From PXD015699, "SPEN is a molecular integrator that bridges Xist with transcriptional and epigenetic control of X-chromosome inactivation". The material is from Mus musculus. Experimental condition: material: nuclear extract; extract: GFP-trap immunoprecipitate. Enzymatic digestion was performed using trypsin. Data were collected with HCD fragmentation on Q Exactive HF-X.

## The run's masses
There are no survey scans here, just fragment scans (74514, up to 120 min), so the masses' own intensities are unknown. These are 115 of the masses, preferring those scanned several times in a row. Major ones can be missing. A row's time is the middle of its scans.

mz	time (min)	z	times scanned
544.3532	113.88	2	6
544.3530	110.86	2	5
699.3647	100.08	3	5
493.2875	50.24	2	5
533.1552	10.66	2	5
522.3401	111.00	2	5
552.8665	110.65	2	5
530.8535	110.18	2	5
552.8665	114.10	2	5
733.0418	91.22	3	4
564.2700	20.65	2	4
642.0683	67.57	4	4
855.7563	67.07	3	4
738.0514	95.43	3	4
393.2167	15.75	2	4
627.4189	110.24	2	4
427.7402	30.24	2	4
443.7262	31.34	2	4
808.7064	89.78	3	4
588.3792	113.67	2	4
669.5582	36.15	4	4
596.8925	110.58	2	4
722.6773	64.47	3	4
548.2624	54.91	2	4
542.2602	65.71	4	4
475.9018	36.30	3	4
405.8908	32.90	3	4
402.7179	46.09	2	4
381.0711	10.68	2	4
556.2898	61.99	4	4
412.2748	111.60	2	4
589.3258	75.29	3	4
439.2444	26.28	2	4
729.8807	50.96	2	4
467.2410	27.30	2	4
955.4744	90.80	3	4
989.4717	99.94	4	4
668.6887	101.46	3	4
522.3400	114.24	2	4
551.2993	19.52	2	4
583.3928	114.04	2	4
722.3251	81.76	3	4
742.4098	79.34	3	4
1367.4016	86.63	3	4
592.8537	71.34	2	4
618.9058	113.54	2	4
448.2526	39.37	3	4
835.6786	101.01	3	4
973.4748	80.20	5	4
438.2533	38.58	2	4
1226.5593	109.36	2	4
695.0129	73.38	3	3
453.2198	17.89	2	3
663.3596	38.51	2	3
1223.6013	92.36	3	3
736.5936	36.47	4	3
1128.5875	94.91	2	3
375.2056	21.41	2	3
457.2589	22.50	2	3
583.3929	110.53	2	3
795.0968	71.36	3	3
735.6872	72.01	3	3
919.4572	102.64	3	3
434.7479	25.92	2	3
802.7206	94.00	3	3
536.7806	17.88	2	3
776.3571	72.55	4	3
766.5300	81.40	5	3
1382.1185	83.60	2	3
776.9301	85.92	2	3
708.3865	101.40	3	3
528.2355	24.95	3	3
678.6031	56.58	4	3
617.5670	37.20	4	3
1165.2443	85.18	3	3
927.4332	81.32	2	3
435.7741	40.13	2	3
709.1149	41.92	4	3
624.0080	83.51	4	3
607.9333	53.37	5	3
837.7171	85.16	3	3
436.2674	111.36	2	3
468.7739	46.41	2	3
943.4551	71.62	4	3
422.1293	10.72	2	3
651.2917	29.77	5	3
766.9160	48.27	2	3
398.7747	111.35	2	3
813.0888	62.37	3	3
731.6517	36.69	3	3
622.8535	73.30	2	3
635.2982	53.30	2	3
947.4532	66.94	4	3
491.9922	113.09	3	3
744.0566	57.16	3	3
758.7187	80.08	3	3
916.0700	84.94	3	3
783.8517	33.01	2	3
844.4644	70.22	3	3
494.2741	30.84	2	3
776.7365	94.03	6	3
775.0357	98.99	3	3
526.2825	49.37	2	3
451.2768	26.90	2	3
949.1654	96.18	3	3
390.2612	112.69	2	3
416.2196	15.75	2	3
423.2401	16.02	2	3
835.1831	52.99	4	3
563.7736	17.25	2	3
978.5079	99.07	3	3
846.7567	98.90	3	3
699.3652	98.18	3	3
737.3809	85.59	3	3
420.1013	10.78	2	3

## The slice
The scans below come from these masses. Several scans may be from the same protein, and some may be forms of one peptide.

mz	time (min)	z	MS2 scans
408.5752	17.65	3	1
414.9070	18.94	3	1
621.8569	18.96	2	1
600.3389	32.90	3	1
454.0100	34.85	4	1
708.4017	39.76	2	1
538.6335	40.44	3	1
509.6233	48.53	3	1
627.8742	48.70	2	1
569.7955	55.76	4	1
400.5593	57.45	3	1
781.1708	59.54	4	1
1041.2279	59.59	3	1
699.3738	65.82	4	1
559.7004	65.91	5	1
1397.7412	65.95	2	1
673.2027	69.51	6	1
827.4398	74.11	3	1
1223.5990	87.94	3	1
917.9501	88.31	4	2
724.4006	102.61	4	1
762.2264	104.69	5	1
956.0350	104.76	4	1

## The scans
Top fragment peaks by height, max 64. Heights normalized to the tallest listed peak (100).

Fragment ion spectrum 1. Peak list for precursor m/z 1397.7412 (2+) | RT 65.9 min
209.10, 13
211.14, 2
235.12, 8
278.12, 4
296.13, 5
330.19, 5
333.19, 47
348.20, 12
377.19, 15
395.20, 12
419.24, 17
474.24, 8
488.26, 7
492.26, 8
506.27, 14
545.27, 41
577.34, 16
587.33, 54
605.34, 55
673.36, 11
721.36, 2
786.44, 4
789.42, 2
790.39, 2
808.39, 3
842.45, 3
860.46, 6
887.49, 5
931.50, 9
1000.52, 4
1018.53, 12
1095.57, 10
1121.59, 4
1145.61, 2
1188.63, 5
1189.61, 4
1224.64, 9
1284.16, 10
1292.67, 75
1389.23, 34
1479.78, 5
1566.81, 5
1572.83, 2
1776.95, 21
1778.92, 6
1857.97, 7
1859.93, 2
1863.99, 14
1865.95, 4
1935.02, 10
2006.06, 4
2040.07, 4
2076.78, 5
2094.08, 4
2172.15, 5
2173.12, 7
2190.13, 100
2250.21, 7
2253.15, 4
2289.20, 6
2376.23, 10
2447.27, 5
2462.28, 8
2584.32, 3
Explained peaks: y3 333.19 | y5 545.27 | y6 673.36 | y7 786.44 | y8 887.49 | y10 1121.59 | y14 1479.78 | y15 1566.81 | y17 1776.95 | y18 1863.99 | y19 1935.02 | y20 2006.06 | y22 2190.13 | y22++ 1095.57 | y23 2289.20 | y24 2376.23 | y24++ 1188.63 | y25 2447.27 | y26 2584.32 | y26++ 1292.67 | b2 211.14 | b3 348.20 | b4 419.24 | b5 506.27 | b6 605.34 | b8 789.42 | b9 860.46 | b10 931.50 | b11 1018.53 | b17 1572.83 | b23 2250.21 | b25 2462.28 | y22-NH3 2173.12 | y26-NH3++ 1284.16 | b3-H2O 330.19 | b5-H2O 488.26 | b6-H2O 587.33 | b9-H2O 842.45 | b11-H2O 1000.52 | a6 577.34 | parent-NH3++ 1389.23 | int HA 209.10 | int PH 235.12 | int HAS-H2O 278.12 | int HAS 296.13 | int HASV 395.20 | int PHASV 492.26
Interpretation: LPHASVPSAASPLSSGLTSFTLKPDGTR - 99%

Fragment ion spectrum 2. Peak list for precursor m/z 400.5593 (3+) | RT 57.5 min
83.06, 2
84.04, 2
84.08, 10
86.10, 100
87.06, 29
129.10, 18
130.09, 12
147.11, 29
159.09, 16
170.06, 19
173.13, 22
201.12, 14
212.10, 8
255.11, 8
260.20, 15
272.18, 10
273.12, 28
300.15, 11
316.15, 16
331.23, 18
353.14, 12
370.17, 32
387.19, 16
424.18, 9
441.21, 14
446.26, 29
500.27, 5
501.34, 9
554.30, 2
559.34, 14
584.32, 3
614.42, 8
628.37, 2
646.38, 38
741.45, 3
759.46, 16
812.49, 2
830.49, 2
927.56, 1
Explained peaks: y1 147.11 | y2 260.20 | y3 331.23 | y4 446.26 | y5 559.34 | y6 646.38 | y7 759.46 | y8 830.49 | y9 927.56 | b3 273.12 | b4 370.17 | b5 441.21 | y1-H2O 129.10 | y1-NH3 130.09 | y6-H2O 628.37 | y7-H2O 741.45 | y8-H2O 812.49 | b3-H2O 255.11 | b4-NH3 353.14 | b5-NH3 424.18 | int LS-CO 173.13 | int LS 201.12 | int NP 212.10 | int LDA 300.15 | int SLD 316.15 | int SLDA 387.19 | immonium K-NH3 84.08 | immonium L/I 86.10 | immonium N 87.06
Interpretation: ASNPALSLDALK - 99%

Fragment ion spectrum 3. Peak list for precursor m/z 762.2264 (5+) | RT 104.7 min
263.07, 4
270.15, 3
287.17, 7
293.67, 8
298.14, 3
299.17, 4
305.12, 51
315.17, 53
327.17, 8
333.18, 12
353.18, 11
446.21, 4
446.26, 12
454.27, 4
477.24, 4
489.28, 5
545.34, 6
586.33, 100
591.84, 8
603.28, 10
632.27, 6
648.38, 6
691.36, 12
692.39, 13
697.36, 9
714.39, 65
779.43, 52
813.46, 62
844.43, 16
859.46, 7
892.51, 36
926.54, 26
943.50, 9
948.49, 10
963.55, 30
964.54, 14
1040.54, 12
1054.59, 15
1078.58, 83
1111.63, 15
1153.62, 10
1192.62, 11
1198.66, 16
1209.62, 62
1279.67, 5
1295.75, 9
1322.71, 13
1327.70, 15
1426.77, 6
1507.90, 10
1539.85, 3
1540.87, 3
Explained peaks: y4 477.24 | y6 691.36 | y9 948.49 | y11 1192.62 | y12 1279.67 | b14 1507.90 | y8-NH3 844.43 | y23-NH3++ 1198.66
Interpretation: VLPNFVSRLPSALLPQTPGSVLLQSPFSAVTLDQSK - 60%

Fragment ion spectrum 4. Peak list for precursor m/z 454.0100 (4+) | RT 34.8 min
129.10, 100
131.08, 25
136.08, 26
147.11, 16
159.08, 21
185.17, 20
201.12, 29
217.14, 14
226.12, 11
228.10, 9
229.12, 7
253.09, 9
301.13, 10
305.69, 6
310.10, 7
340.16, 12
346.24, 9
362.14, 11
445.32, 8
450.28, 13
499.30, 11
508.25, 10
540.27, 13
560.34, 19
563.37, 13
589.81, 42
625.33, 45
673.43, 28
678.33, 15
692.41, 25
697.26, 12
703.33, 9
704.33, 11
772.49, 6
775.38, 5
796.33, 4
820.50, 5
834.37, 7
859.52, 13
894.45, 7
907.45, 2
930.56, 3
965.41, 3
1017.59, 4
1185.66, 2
Explained peaks: y1 147.11 | y3 346.24 | y4 445.32 | y5 560.34 | y6 673.43 | y7 772.49 | y8 859.52 | y9 930.56 | y10 1017.59 | y1-H2O 129.10 | y2-NH3 201.12 | b5-NH3 508.25 | int PQN 340.16
Interpretation: GKPQNLSASASVLDVKAK - 99%
Probable second peptide in the scan: MLDHEYTTKEIFRK [z=4] - y3 450.28 | y5 692.41 | y6 820.50 | y9 1185.66

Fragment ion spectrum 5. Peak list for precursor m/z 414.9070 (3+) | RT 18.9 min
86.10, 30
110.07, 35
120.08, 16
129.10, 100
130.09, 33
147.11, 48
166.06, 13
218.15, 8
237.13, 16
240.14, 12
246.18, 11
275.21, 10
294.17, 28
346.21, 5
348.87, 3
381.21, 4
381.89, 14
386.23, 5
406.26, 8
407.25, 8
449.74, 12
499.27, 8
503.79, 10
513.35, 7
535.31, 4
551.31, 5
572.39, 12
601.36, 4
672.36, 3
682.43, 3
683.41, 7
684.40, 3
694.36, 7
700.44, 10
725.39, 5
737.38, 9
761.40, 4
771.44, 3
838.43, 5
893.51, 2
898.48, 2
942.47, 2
Explained peaks: y1 147.11 | y2 246.18 | y8++ 503.79 | y9+++ 381.89 | b2 237.13 | b6 771.44 | b8++ 499.27 | y1-H2O 129.10 | y1-NH3 130.09 | int HLQR 535.31 | immonium L/I 86.10 | immonium H 110.07
Interpretation: VHLQRHPEVK - 99%
Probable second peptide in the scan: RHLTGEFEKK [z=3] - y2 275.21 | b2 294.17 | b3 407.25 | y4 551.31 | b6 694.36 | y6 737.38 | y7 838.43

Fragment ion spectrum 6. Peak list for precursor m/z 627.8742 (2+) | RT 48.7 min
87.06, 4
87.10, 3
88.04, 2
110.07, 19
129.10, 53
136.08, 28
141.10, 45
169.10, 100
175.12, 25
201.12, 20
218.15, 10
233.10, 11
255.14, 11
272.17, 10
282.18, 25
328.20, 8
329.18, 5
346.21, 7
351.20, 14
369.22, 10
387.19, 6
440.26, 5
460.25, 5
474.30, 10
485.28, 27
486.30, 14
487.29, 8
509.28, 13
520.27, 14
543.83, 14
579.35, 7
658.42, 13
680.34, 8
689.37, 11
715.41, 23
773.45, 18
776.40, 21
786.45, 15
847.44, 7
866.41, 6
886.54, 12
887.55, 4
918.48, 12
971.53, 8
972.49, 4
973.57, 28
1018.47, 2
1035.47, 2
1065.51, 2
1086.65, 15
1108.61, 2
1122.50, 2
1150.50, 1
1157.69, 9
Explained peaks: y2 218.15 | y3 346.21 | y4 474.30 | y7 773.45 | y8 886.54 | y9 973.57 | y9++ 487.29 | y10 1086.65 | y10++ 543.83 | y11 1157.69 | y11++ 579.35 | b2 169.10 | b3 282.18 | b4 369.22 | y1-H2O 129.10 | y2-NH3 201.12 | y3-H2O 328.20 | y3-NH3 329.18 | b4-H2O 351.20 | a2 141.10 | int SLDA 387.19 | immonium D 88.04
Interpretation: PALSLDALKQAK - 99%

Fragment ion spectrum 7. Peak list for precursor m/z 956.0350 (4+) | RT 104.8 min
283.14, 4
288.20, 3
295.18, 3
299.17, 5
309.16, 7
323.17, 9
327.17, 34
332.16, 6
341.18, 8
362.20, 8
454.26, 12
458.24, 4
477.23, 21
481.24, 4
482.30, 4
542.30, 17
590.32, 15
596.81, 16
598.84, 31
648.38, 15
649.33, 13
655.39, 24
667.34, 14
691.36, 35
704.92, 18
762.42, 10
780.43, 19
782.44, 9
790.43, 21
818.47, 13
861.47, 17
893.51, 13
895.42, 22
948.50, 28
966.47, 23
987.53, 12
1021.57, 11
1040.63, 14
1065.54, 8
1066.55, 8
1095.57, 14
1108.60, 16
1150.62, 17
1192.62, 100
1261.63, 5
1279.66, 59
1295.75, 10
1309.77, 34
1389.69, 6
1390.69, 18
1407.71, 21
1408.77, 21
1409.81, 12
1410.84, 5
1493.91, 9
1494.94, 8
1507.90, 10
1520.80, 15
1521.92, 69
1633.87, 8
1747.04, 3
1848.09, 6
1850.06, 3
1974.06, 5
Explained peaks: y3 362.20 | y4 477.23 | y5 590.32 | y6 691.36 | y7 790.43 | y8 861.47 | y9 948.50 | y10 1095.57 | y11 1192.62 | y11++ 596.81 | y12 1279.66 | y13 1407.71 | y14 1520.80 | y15 1633.87 | y19 1974.06 | y19++ 987.53 | y22++ 1150.62 | b9 1040.63 | b12 1295.75 | b12++ 648.38 | b13++ 704.92 | b14 1521.92 | b16 1747.04 | b17 1848.09 | y12-H2O 1261.63 | y13-H2O 1389.69 | y13-NH3 1390.69 | int PQT-H2O 309.16 | int PQT 327.17 | int SPF 332.16 | int PGSV 341.18 | int PGSVL 454.26 | int PNFV 458.24 | int PQTPG 481.24
Interpretation: VLPNFVSR(me)LPSALLPQTPGSVLLQSPFSAVTLDQSK - 75%

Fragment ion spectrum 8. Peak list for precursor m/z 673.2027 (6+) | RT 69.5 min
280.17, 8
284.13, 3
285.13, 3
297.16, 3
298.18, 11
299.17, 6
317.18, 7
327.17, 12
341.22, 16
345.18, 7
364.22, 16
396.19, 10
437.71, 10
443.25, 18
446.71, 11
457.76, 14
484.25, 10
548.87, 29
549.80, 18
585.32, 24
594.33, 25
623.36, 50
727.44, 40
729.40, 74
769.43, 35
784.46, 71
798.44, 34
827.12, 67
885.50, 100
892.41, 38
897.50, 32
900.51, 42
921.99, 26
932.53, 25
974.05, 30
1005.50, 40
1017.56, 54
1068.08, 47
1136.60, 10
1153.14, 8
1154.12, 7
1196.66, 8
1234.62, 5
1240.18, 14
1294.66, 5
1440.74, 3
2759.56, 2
Explained peaks: y11++ 623.36 | y13++ 729.40 | y16++ 900.51 | y17++ 974.05 | y18++ 1017.56 | y19++ 1068.08 | y21++ 1153.14 | y22++ 1196.66 | y23++ 1240.18 | y23+++ 827.12 | b9 932.53 | b12++ 594.33 | b9-H2O++ 457.76 | b12-H2O++ 585.32 | b16-H2O++ 769.43 | int SPL-H2O 280.17 | int SPL 298.18 | int PSAA 327.17 | int LSSG 345.18
Interpretation: QAKLPHASVPSAASPLSSGLTSFTLKPDGTRVLPNFVSR - 90%

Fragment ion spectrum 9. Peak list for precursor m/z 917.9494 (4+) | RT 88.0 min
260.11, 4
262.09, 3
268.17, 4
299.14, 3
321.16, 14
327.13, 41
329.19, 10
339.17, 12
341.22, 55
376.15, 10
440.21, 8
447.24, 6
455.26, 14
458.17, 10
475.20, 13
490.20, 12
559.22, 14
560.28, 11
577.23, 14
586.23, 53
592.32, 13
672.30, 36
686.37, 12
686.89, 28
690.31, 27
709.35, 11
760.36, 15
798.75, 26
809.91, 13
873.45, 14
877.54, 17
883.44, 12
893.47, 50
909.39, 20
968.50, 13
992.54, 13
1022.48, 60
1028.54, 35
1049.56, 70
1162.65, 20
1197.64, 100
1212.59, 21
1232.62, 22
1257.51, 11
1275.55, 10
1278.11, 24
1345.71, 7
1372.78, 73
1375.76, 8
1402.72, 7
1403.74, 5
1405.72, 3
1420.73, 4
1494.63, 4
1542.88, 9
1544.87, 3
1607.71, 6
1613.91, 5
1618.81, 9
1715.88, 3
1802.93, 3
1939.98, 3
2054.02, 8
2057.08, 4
Explained peaks: y3 341.22 | y4 455.26 | y5 592.32 | y8 893.47 | y8++ 447.24 | y9 992.54 | y10 1049.56 | y11 1162.65 | y13 1372.78 | y13++ 686.89 | y15 1542.88 | y16 1613.91 | y20++ 1028.54 | y24++ 1197.64 | y24+++ 798.75 | y32++ 1618.81 | b3 376.15 | b5 490.20 | b6 577.23 | b7 690.31 | b12 1275.55 | b6-H2O 559.22 | b7-H2O 672.30 | b12-H2O 1257.51 | int MQ 260.11 | int M(ox)GG 262.09 | int GLP 268.17 | int PND 327.13 | int PGPS 339.17 | int LPND 440.21 | int PNDM 458.17 | int PNDMQ 586.23
Interpretation: DLM(ox)GGSLPNDMQPGPSPESEAGLPLLGVGMIHNPPK - 90%

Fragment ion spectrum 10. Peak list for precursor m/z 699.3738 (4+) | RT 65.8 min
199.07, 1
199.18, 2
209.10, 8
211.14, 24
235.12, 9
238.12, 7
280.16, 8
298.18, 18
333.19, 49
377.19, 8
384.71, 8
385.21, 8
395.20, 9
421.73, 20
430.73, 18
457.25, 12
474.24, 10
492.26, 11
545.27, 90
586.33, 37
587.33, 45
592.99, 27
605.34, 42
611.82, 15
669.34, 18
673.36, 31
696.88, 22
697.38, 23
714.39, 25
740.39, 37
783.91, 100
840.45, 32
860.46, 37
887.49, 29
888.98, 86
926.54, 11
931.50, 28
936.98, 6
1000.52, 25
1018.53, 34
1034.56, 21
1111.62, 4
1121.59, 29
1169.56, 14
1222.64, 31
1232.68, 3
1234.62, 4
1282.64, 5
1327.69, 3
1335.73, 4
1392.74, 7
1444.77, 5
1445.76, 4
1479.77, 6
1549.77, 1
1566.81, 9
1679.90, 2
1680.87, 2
The same neutral mass as scan 1, at another charge and at about the same time. Shared peaks include scan 1's b11, y3, y5, y6, y8, y10, y14 and y15.
Explained peaks: y3 333.19 | y5 545.27 | y6 673.36 | y8 887.49 | y9 1034.56 | y10 1121.59 | y11 1222.64 | y11++ 611.82 | y12 1335.73 | y13 1392.74 | y13++ 696.88 | y14 1479.77 | y14++ 740.39 | y15 1566.81 | y15++ 783.91 | y16 1679.90 | y16++ 840.45 | y17++ 888.98 | y17+++ 592.99 | b2 211.14 | b6 605.34 | b9 860.46 | b9++ 430.73 | b10 931.50 | b11 1018.53 | y15-NH3 1549.77 | b6-H2O 587.33 | b9-H2O++ 421.73 | b10-H2O++ 457.25 | b11-H2O 1000.52 | int HA 209.10 | int PH 235.12 | int SPL-H2O 280.16 | int SPL 298.18 | int SPLS 385.21 | int HASV 395.20 | int PHASV 492.26 | y13++ M+1 697.38
Interpretation: LPHASVPSAASPLSSGLTSFTLKPDGTR - 99%

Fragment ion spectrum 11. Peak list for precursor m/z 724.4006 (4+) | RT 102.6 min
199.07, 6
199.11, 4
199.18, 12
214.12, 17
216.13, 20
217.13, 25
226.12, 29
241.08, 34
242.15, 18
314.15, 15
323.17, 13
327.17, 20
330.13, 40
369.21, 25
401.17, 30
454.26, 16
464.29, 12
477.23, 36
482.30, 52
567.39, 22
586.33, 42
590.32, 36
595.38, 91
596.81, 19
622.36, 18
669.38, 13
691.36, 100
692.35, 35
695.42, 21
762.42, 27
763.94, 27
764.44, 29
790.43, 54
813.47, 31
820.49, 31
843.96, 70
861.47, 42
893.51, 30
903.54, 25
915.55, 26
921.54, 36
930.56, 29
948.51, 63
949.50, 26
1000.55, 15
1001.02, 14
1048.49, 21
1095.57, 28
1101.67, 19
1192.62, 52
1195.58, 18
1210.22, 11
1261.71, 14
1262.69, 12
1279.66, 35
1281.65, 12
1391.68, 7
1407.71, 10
Explained peaks: y4 477.23 | y5 590.32 | y6 691.36 | y7 790.43 | y8 861.47 | y9 948.51 | y10 1095.57 | y11 1192.62 | y11++ 596.81 | y12 1279.66 | y13 1407.71 | b4 369.21 | b5 482.30 | b6 595.38 | b8 820.49 | b9 921.54 | b13 1261.71 | y2-H2O 216.13 | b5-H2O 464.29 | b9-H2O 903.54 | a6 567.39 | int TP 199.11 | int PQ 226.12 | int LQ 242.15 | int PQT 327.17
Interpretation: LPSALLPQTPGSVLLQSPFSAVTLDQSK - 99%

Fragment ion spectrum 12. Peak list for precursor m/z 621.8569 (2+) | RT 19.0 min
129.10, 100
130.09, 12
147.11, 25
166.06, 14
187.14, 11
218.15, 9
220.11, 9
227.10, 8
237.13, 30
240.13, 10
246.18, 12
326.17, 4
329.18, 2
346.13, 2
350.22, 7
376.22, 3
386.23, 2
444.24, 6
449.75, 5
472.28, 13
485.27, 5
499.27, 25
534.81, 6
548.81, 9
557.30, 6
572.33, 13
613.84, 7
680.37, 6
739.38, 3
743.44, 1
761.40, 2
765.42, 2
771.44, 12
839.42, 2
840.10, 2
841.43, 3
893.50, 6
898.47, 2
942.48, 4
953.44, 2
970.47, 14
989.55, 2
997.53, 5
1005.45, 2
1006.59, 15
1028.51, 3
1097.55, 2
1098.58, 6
The same neutral mass as scan 5, in a different charge state and at about the same time. Shared peaks include scan 5's b2, b6, b8++, y1 and y2.
Explained peaks: y1 147.11 | y2 246.18 | y4 472.28 | y7 893.50 | y8 1006.59 | y9++ 572.33 | b2 237.13 | b3 350.22 | b6 771.44 | b8 997.53 | b8++ 499.27 | b9++ 548.81 | y1-H2O 129.10 | y1-NH3 130.09 | y8-NH3 989.55 | int PE 227.10 | int PEV 326.17
Interpretation: VHLQRHPEVK - 99%

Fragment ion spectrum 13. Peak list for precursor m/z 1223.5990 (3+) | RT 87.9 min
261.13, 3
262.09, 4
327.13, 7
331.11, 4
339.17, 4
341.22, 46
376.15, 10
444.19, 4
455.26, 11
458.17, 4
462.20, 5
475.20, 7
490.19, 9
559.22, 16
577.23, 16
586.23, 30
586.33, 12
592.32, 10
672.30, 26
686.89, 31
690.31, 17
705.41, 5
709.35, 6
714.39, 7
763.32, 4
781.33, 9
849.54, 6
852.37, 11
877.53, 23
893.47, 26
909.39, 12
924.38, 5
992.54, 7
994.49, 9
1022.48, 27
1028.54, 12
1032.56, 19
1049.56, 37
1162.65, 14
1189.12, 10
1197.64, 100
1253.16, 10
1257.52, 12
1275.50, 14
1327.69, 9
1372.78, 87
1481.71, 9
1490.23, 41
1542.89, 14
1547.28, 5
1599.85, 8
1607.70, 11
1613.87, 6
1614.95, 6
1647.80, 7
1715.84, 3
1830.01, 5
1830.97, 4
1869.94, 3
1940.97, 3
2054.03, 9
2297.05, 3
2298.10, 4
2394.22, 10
The same neutral mass as scan 9, at another charge and at about the same time. The peaks in common include that scan's y9, y10, y11, y13, y13++, y15, y20++ and y24++.
Explained peaks: y3 341.22 | y4 455.26 | y5 592.32 | y6 705.41 | y8 893.47 | y9 992.54 | y10 1049.56 | y11 1162.65 | y13 1372.78 | y13++ 686.89 | y15 1542.89 | y18 1830.01 | y20++ 1028.54 | y24++ 1197.64 | y29++ 1490.23 | b3 376.15 | b5 490.19 | b6 577.23 | b7 690.31 | y24-NH3++ 1189.12 | y25-NH3++ 1253.16 | y29-NH3++ 1481.71 | b6-H2O 559.22 | b7-H2O 672.30 | b12-H2O 1257.52 | a5 462.20 | int LM(ox) 261.13 | int M(ox)GG 262.09 | int PND 327.13 | int PGPS 339.17 | int PNDM 458.17 | int PNDMQ 586.23
Interpretation: DLM(ox)GGSLPNDMQPGPSPESEAGLPLLGVGMIHNPPK - 90%

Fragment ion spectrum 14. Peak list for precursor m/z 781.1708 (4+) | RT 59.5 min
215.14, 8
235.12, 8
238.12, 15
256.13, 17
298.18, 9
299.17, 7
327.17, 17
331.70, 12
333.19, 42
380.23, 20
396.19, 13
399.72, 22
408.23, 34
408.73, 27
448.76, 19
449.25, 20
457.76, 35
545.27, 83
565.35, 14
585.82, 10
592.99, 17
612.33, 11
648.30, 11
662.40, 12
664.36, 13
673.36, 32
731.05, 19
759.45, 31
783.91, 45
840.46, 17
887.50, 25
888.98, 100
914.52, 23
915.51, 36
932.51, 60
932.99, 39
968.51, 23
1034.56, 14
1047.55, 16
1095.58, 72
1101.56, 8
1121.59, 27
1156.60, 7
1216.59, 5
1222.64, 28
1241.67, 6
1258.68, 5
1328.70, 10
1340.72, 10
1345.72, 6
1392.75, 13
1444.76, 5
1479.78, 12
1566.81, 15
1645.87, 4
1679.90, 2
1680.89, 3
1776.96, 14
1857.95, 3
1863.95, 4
Against scan 1, this peptide measures about 327.19 Da heavier. Recurring here: scan 1's y5, y6, y8, y10, y14, y15, y17 and y22++. Shifted by that mass: that scan's b10 to 1258.68 (b13 here), b11 to 1345.72 (b14 here).
Explained peaks: y3 333.19 | y5 545.27 | y6 673.36 | y8 887.50 | y9 1034.56 | y10 1121.59 | y11 1222.64 | y13 1392.75 | y14 1479.78 | y15 1566.81 | y15++ 783.91 | y16 1679.90 | y16++ 840.46 | y17 1776.96 | y17++ 888.98 | y17+++ 592.99 | y22++ 1095.58 | b13 1258.68 | b14 1345.72 | b8-H2O++ 408.23 | b8-NH3++ 408.73 | b9-H2O 914.52 | b9-NH3 915.51 | b9-H2O++ 457.76 | b12-NH3++ 585.82 | b13-NH3 1241.67 | b14-NH3 1328.70 | b14-H2O++ 664.36 | int LT 215.14 | int PH 235.12 | int PSA-H2O 238.12 | int PSA 256.13 | int SPL 298.18 | int PSAA 327.17 | y16 M+1 1680.89
Interpretation: QAKLPHASVPSAASPLSSGLTSFTLKPDGTR - 90%

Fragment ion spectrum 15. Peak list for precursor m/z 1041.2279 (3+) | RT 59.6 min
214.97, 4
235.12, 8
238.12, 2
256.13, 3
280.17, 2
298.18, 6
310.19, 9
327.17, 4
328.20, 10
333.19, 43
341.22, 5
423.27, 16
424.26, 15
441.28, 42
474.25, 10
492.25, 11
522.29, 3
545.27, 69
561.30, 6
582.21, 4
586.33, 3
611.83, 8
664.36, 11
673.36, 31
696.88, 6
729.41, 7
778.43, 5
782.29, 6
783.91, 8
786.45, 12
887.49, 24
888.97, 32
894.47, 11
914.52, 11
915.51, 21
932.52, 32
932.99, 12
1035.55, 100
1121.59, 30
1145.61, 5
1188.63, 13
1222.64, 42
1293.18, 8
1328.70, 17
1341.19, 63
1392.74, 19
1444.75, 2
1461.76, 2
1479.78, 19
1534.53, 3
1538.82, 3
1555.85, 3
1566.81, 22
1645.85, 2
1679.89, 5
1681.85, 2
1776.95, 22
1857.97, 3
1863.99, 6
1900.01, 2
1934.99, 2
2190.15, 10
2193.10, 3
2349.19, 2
Same neutral mass as scan 14, at another charge and at about the same time. The peaks in common include scan 14's y11, y13, y14, y15, y15++, y16, y17 and y17++.
Explained peaks: y3 333.19 | y5 545.27 | y6 673.36 | y7 786.45 | y8 887.49 | y10 1121.59 | y10++ 561.30 | y11 1222.64 | y11++ 611.83 | y13 1392.74 | y13++ 696.88 | y14 1479.78 | y15 1566.81 | y15++ 783.91 | y16 1679.89 | y17 1776.95 | y17++ 888.97 | y18 1863.99 | y22 2190.15 | y24++ 1188.63 | y27++ 1341.19 | b3 328.20 | b4 441.28 | b16 1555.85 | b16++ 778.43 | b20 1900.01 | b3-H2O 310.19 | b4-H2O 423.27 | b4-NH3 424.26 | b7-NH3 729.41 | b9-H2O 914.52 | b9-NH3 915.51 | b14-NH3 1328.70 | b14-H2O++ 664.36 | b16-NH3 1538.82 | parent-NH3+++ 1035.55 | int PH 235.12 | int PSA-H2O 238.12 | int PSA 256.13 | int SPL-H2O 280.17 | int SPL 298.18 | int PSAA 327.17 | int PHASV 492.25
Interpretation: QAKLPHASVPSAASPLSSGLTSFTLKPDGTR - 98%

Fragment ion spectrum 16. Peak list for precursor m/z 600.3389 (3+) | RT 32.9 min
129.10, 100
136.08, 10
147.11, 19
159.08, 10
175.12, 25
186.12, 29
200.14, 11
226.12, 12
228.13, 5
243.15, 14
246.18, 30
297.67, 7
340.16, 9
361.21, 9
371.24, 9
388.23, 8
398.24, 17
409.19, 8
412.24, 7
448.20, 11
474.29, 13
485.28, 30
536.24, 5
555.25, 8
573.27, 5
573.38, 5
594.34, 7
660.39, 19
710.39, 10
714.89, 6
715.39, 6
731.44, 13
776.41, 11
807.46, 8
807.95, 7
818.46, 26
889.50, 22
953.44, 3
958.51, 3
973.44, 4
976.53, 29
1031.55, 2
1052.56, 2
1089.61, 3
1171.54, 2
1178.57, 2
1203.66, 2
Explained peaks: y1 147.11 | y2 246.18 | y3 361.21 | y4 474.29 | y6 660.39 | y8 818.46 | y9 889.50 | y10 976.53 | y11 1089.61 | y12 1203.66 | y14++ 714.89 | b2 186.12 | b3 243.15 | b4 371.24 | b7 710.39 | b8++ 412.24 | y1-H2O 129.10 | y10-H2O 958.51 | b3-NH3 226.12 | parent-H2O+++ 594.34 | int SA 159.08 | int NL-CO 200.14 | int NL 228.13 | int PQN 340.16 | y14++ M+1 715.39
Interpretation: GKGKPQNLSASASVLDVK - 99%

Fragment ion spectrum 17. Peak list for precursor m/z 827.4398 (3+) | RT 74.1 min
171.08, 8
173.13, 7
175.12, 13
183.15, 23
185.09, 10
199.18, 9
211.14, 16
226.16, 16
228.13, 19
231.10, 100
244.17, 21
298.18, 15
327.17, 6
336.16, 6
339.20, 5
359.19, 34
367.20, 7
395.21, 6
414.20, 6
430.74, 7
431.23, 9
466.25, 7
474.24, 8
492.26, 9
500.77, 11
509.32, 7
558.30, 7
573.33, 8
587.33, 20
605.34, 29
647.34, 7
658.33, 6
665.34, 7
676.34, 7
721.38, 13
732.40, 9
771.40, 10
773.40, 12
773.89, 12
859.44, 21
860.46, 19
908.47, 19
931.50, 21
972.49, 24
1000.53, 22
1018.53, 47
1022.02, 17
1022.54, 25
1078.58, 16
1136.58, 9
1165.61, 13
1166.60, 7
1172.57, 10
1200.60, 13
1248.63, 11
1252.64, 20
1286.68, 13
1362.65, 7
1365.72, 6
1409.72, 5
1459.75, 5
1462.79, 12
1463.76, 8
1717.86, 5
Compared with scan 10, this peptide measures about 314.17 Da lighter. The peaks in common include scan 10's b2, b6, b9, b9++, b10 and b11. Moved by the same mass: scan 10's y5 to 231.10 (y2 here), y6 to 359.19 (y3 here), y8 to 573.33 (y5 here), y11 to 908.47 (y8 here), y13 to 1078.58 (y10 here).
Explained peaks: y2 231.10 | y3 359.19 | y5 573.33 | y8 908.47 | y10 1078.58 | y11 1165.61 | y12 1252.64 | y13 1365.72 | y14 1462.79 | b2 211.14 | b6 605.34 | b9 860.46 | b9++ 430.74 | b10 931.50 | b10++ 466.25 | b11 1018.53 | b12++ 558.30 | b16 1459.75 | y7-H2O++ 395.21 | y21-H2O++ 1022.54 | b6-H2O 587.33 | b8-H2O 771.40 | b11-H2O 1000.53 | b11-H2O++ 500.77 | b16-H2O++ 721.38 | a2 183.15 | int PS 185.09 | int KP 226.16 | int SPL 298.18 | int PSAA 327.17 | int TSF 336.16 | int PSAAS 414.20 | int PHASV 492.26
Interpretation: LPHASVPSAASPLSSGLTSFTLKPD - 99%

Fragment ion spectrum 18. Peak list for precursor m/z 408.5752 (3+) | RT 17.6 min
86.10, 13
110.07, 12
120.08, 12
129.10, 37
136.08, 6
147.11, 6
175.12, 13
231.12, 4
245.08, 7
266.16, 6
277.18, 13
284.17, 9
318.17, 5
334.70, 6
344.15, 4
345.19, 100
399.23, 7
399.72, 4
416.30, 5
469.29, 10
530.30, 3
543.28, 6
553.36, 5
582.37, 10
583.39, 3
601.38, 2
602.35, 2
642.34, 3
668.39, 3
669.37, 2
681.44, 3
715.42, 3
Explained peaks: y1 147.11 | y2 284.17 | y4 469.29 | y5 582.37 | y6 681.44 | b5 543.28 | b6 642.34 | y1-H2O 129.10 | y2-H2O 266.16 | b10-H2O++ 530.30 | int DEV 344.15 | immonium L/I 86.10 | immonium H 110.07
Interpretation: AKDEVVLGKHK - 99%

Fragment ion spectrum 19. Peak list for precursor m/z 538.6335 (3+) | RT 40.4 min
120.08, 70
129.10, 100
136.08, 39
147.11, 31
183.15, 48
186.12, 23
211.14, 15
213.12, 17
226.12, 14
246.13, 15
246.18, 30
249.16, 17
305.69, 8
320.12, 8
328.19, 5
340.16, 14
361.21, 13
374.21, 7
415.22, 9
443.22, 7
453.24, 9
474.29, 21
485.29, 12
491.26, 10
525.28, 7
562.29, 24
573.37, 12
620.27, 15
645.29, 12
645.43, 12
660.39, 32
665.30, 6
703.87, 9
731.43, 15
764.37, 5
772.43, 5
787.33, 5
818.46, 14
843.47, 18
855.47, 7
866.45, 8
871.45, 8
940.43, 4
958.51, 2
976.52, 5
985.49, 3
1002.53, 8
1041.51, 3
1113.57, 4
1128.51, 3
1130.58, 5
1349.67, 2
Relative to scan 16, this peptide measures about 185.12 Da lighter. The peaks in common include scan 16's b2, y1, y2, y3, y4, y6 and y8. Shifted by that mass: scan 16's b7 to 525.28 (b5 here).
Explained peaks: y1 147.11 | y2 246.18 | y3 361.21 | y4 474.29 | y5 573.37 | y6 660.39 | y7 731.43 | y8 818.46 | b2 186.12 | b5 525.28 | y1-H2O 129.10 | y10-H2O 958.51 | b12-NH3++ 562.29 | int VLD 328.19 | int PQN 340.16 | int SVLD 415.22 | int PQNL 453.24
Interpretation: GKPQNLSASASVLDVK - 99%
Probable second peptide in the scan: YGDSEFTVQSTTGHCVHMR [z=4] - y3 443.22 | y5 645.29 | y8 940.43 | y10 1128.51

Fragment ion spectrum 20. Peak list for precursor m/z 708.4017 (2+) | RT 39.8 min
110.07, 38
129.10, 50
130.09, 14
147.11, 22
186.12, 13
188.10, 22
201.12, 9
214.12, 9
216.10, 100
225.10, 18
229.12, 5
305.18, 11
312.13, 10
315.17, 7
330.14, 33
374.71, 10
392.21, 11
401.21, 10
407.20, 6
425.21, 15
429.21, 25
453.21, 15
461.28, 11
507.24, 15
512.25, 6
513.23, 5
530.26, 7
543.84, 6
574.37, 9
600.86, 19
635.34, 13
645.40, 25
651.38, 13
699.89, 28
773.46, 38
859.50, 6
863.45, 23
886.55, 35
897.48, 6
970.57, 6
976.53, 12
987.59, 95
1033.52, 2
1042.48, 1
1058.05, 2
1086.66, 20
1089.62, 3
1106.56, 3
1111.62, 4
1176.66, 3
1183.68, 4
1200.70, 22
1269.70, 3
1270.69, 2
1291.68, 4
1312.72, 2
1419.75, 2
Explained peaks: y1 147.11 | y3 305.18 | y4 461.28 | y5 574.37 | y6 645.40 | y7 773.46 | y8 886.55 | y9 987.59 | y10 1086.66 | y10++ 543.84 | y11 1200.70 | y11++ 600.86 | y12++ 651.38 | b2 216.10 | b3 330.14 | b4 429.21 | b5 530.26 | b10 1111.62 | y1-H2O 129.10 | y1-NH3 130.09 | y9-NH3 970.57 | y11-NH3 1183.68 | b3-H2O 312.13 | b5-H2O 512.25 | b5-NH3 513.23 | a2 188.10 | a4 401.21 | parent-NH3++ 699.89 | int NV-CO 186.12 | int VT 201.12 | int NV 214.12 | int TNV 315.17
Interpretation: NTNVTLQALRGTK - 99%

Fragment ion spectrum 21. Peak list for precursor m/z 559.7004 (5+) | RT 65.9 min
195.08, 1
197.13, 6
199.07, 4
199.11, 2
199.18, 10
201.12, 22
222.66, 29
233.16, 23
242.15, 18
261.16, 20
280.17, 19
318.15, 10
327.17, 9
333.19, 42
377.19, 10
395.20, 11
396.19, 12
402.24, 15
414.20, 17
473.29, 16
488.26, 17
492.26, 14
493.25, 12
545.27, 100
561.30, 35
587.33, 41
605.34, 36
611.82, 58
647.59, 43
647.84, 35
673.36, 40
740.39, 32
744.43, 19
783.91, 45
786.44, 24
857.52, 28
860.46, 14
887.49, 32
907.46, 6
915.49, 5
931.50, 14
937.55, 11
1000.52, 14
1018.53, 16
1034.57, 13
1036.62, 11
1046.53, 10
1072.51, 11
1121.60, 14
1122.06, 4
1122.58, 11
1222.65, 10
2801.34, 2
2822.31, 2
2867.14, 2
The same neutral mass as scan 10, at another charge and at about the same time. The peaks in common include scan 10's y6, y8, y9, y10, y11, y11++, y14++ and y15++.
Explained peaks: y3 333.19 | y5 545.27 | y6 673.36 | y7 786.44 | y8 887.49 | y9 1034.57 | y10 1121.60 | y10++ 561.30 | y11 1222.65 | y11++ 611.82 | y14++ 740.39 | y15++ 783.91 | b6 605.34 | b9 860.46 | b10 931.50 | b11 1018.53 | b5-H2O 488.26 | b6-H2O 587.33 | b11-H2O 1000.52 | int VP 197.13 | int LS 201.12 | int PSAA 327.17 | int HASV 395.20 | int PSAAS 414.20 | int PHASV 492.26
Interpretation: LPHASVPSAASPLSSGLTSFTLKPDGTR - 99%

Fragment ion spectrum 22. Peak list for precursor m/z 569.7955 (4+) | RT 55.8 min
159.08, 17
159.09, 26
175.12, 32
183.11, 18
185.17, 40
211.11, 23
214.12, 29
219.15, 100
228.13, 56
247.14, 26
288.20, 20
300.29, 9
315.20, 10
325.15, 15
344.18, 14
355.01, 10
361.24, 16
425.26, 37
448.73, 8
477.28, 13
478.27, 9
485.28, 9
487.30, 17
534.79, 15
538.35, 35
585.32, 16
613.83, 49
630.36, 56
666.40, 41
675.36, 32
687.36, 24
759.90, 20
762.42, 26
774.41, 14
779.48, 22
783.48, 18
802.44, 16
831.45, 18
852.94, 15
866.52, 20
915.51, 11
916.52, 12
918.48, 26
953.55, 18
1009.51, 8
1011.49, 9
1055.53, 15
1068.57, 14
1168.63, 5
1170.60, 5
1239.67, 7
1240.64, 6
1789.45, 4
Explained peaks: y3 361.24 | y7 675.36 | y9 831.45 | y10 918.48 | y12 1168.63 | y13 1239.67 | y16++ 759.90 | y17++ 852.94 | b2 228.13 | b2-NH3 211.11 | immonium W 159.09
Interpretation: VQVNMWAAHALHSGVAGADTLK - 90%

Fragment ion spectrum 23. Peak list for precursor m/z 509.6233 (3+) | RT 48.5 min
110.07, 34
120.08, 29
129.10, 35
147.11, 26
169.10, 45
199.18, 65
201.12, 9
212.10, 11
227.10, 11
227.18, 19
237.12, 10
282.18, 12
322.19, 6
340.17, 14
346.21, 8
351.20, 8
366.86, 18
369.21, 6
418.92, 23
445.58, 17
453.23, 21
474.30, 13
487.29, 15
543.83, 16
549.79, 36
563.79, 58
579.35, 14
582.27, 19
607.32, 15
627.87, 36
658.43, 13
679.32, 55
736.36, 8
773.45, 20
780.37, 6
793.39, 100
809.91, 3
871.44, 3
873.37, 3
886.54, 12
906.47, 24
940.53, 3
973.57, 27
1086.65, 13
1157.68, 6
Compared with scan 6, this peptide measures about 272.11 Da heavier. Shared peaks include that scan's y7, y8, y9, y9++, y10, y10++, y11 and y11++.
Explained peaks: y1 147.11 | y3 346.21 | y4 474.30 | y6 658.43 | y7 773.45 | y8 886.54 | y9 973.57 | y9++ 487.29 | y10 1086.65 | y10++ 543.83 | y11 1157.68 | y11++ 579.35 | y12++ 627.87 | y12+++ 418.92 | y1-H2O 129.10 | y2-NH3 201.12 | int PAL 282.18 | int PALS 369.21
Interpretation: ASNPALSLDALKQAK - 99%

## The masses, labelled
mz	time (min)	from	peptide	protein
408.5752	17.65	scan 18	AKDEVVLGKHK	Sall4
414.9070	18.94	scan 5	VHLQRHPEVK	Sall4
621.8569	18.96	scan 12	VHLQRHPEVK	Sall4
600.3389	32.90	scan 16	GKGKPQNLSASASVLDVK	Sall4
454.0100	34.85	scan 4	GKPQNLSASASVLDVKAK	Sall4
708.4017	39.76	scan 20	NTNVTLQALRGTK	Sall4
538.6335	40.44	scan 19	GKPQNLSASASVLDVK	Sall4
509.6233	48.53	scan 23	ASNPALSLDALKQAK	Sall4
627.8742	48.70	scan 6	PALSLDALKQAK	Sall4
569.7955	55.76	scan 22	VQVNMWAAHALHSGVAGADTLK	Sall4
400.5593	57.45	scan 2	ASNPALSLDALK	Sall4
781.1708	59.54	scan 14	QAKLPHASVPSAASPLSSGLTSFTLKPDGTR	Sall4
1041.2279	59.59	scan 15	QAKLPHASVPSAASPLSSGLTSFTLKPDGTR	Sall4
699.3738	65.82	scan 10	LPHASVPSAASPLSSGLTSFTLKPDGTR	Sall4
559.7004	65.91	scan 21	LPHASVPSAASPLSSGLTSFTLKPDGTR	Sall4
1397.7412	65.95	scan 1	LPHASVPSAASPLSSGLTSFTLKPDGTR	Sall4
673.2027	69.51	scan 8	QAKLPHASVPSAASPLSSGLTSFTLKPDGTRVLPNFVSR	Sall4
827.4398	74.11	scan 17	LPHASVPSAASPLSSGLTSFTLKPD	Sall4
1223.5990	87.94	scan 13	DLM(ox)GGSLPNDMQPGPSPESEAGLPLLGVGMIHNPPK	Sall4
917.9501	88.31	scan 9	DLM(ox)GGSLPNDMQPGPSPESEAGLPLLGVGMIHNPPK	Sall4
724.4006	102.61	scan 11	LPSALLPQTPGSVLLQSPFSAVTLDQSK	Sall4
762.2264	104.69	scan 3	VLPNFVSRLPSALLPQTPGSVLLQSPFSAVTLDQSK (uncertain)	Sall4, if the peptide is right
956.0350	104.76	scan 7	VLPNFVSR(me)LPSALLPQTPGSVLLQSPFSAVTLDQSK (uncertain)	Sall4, if the peptide is right

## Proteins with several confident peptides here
- Scans 1, 2, 4, 5, 6, 8, 9, 10, 11, 12, 13, 14, 15, 16, 17, 18, 19, 20, 21, 22 and 23: 16 peptides of Sal-like protein 4 (Sall4, Q8BX22). These scans cover residues 173-185, 232-253, 280-358, 360-388, 432-441 and 504-539 of its 1067 residues. Scans 3 and 7 may belong here too.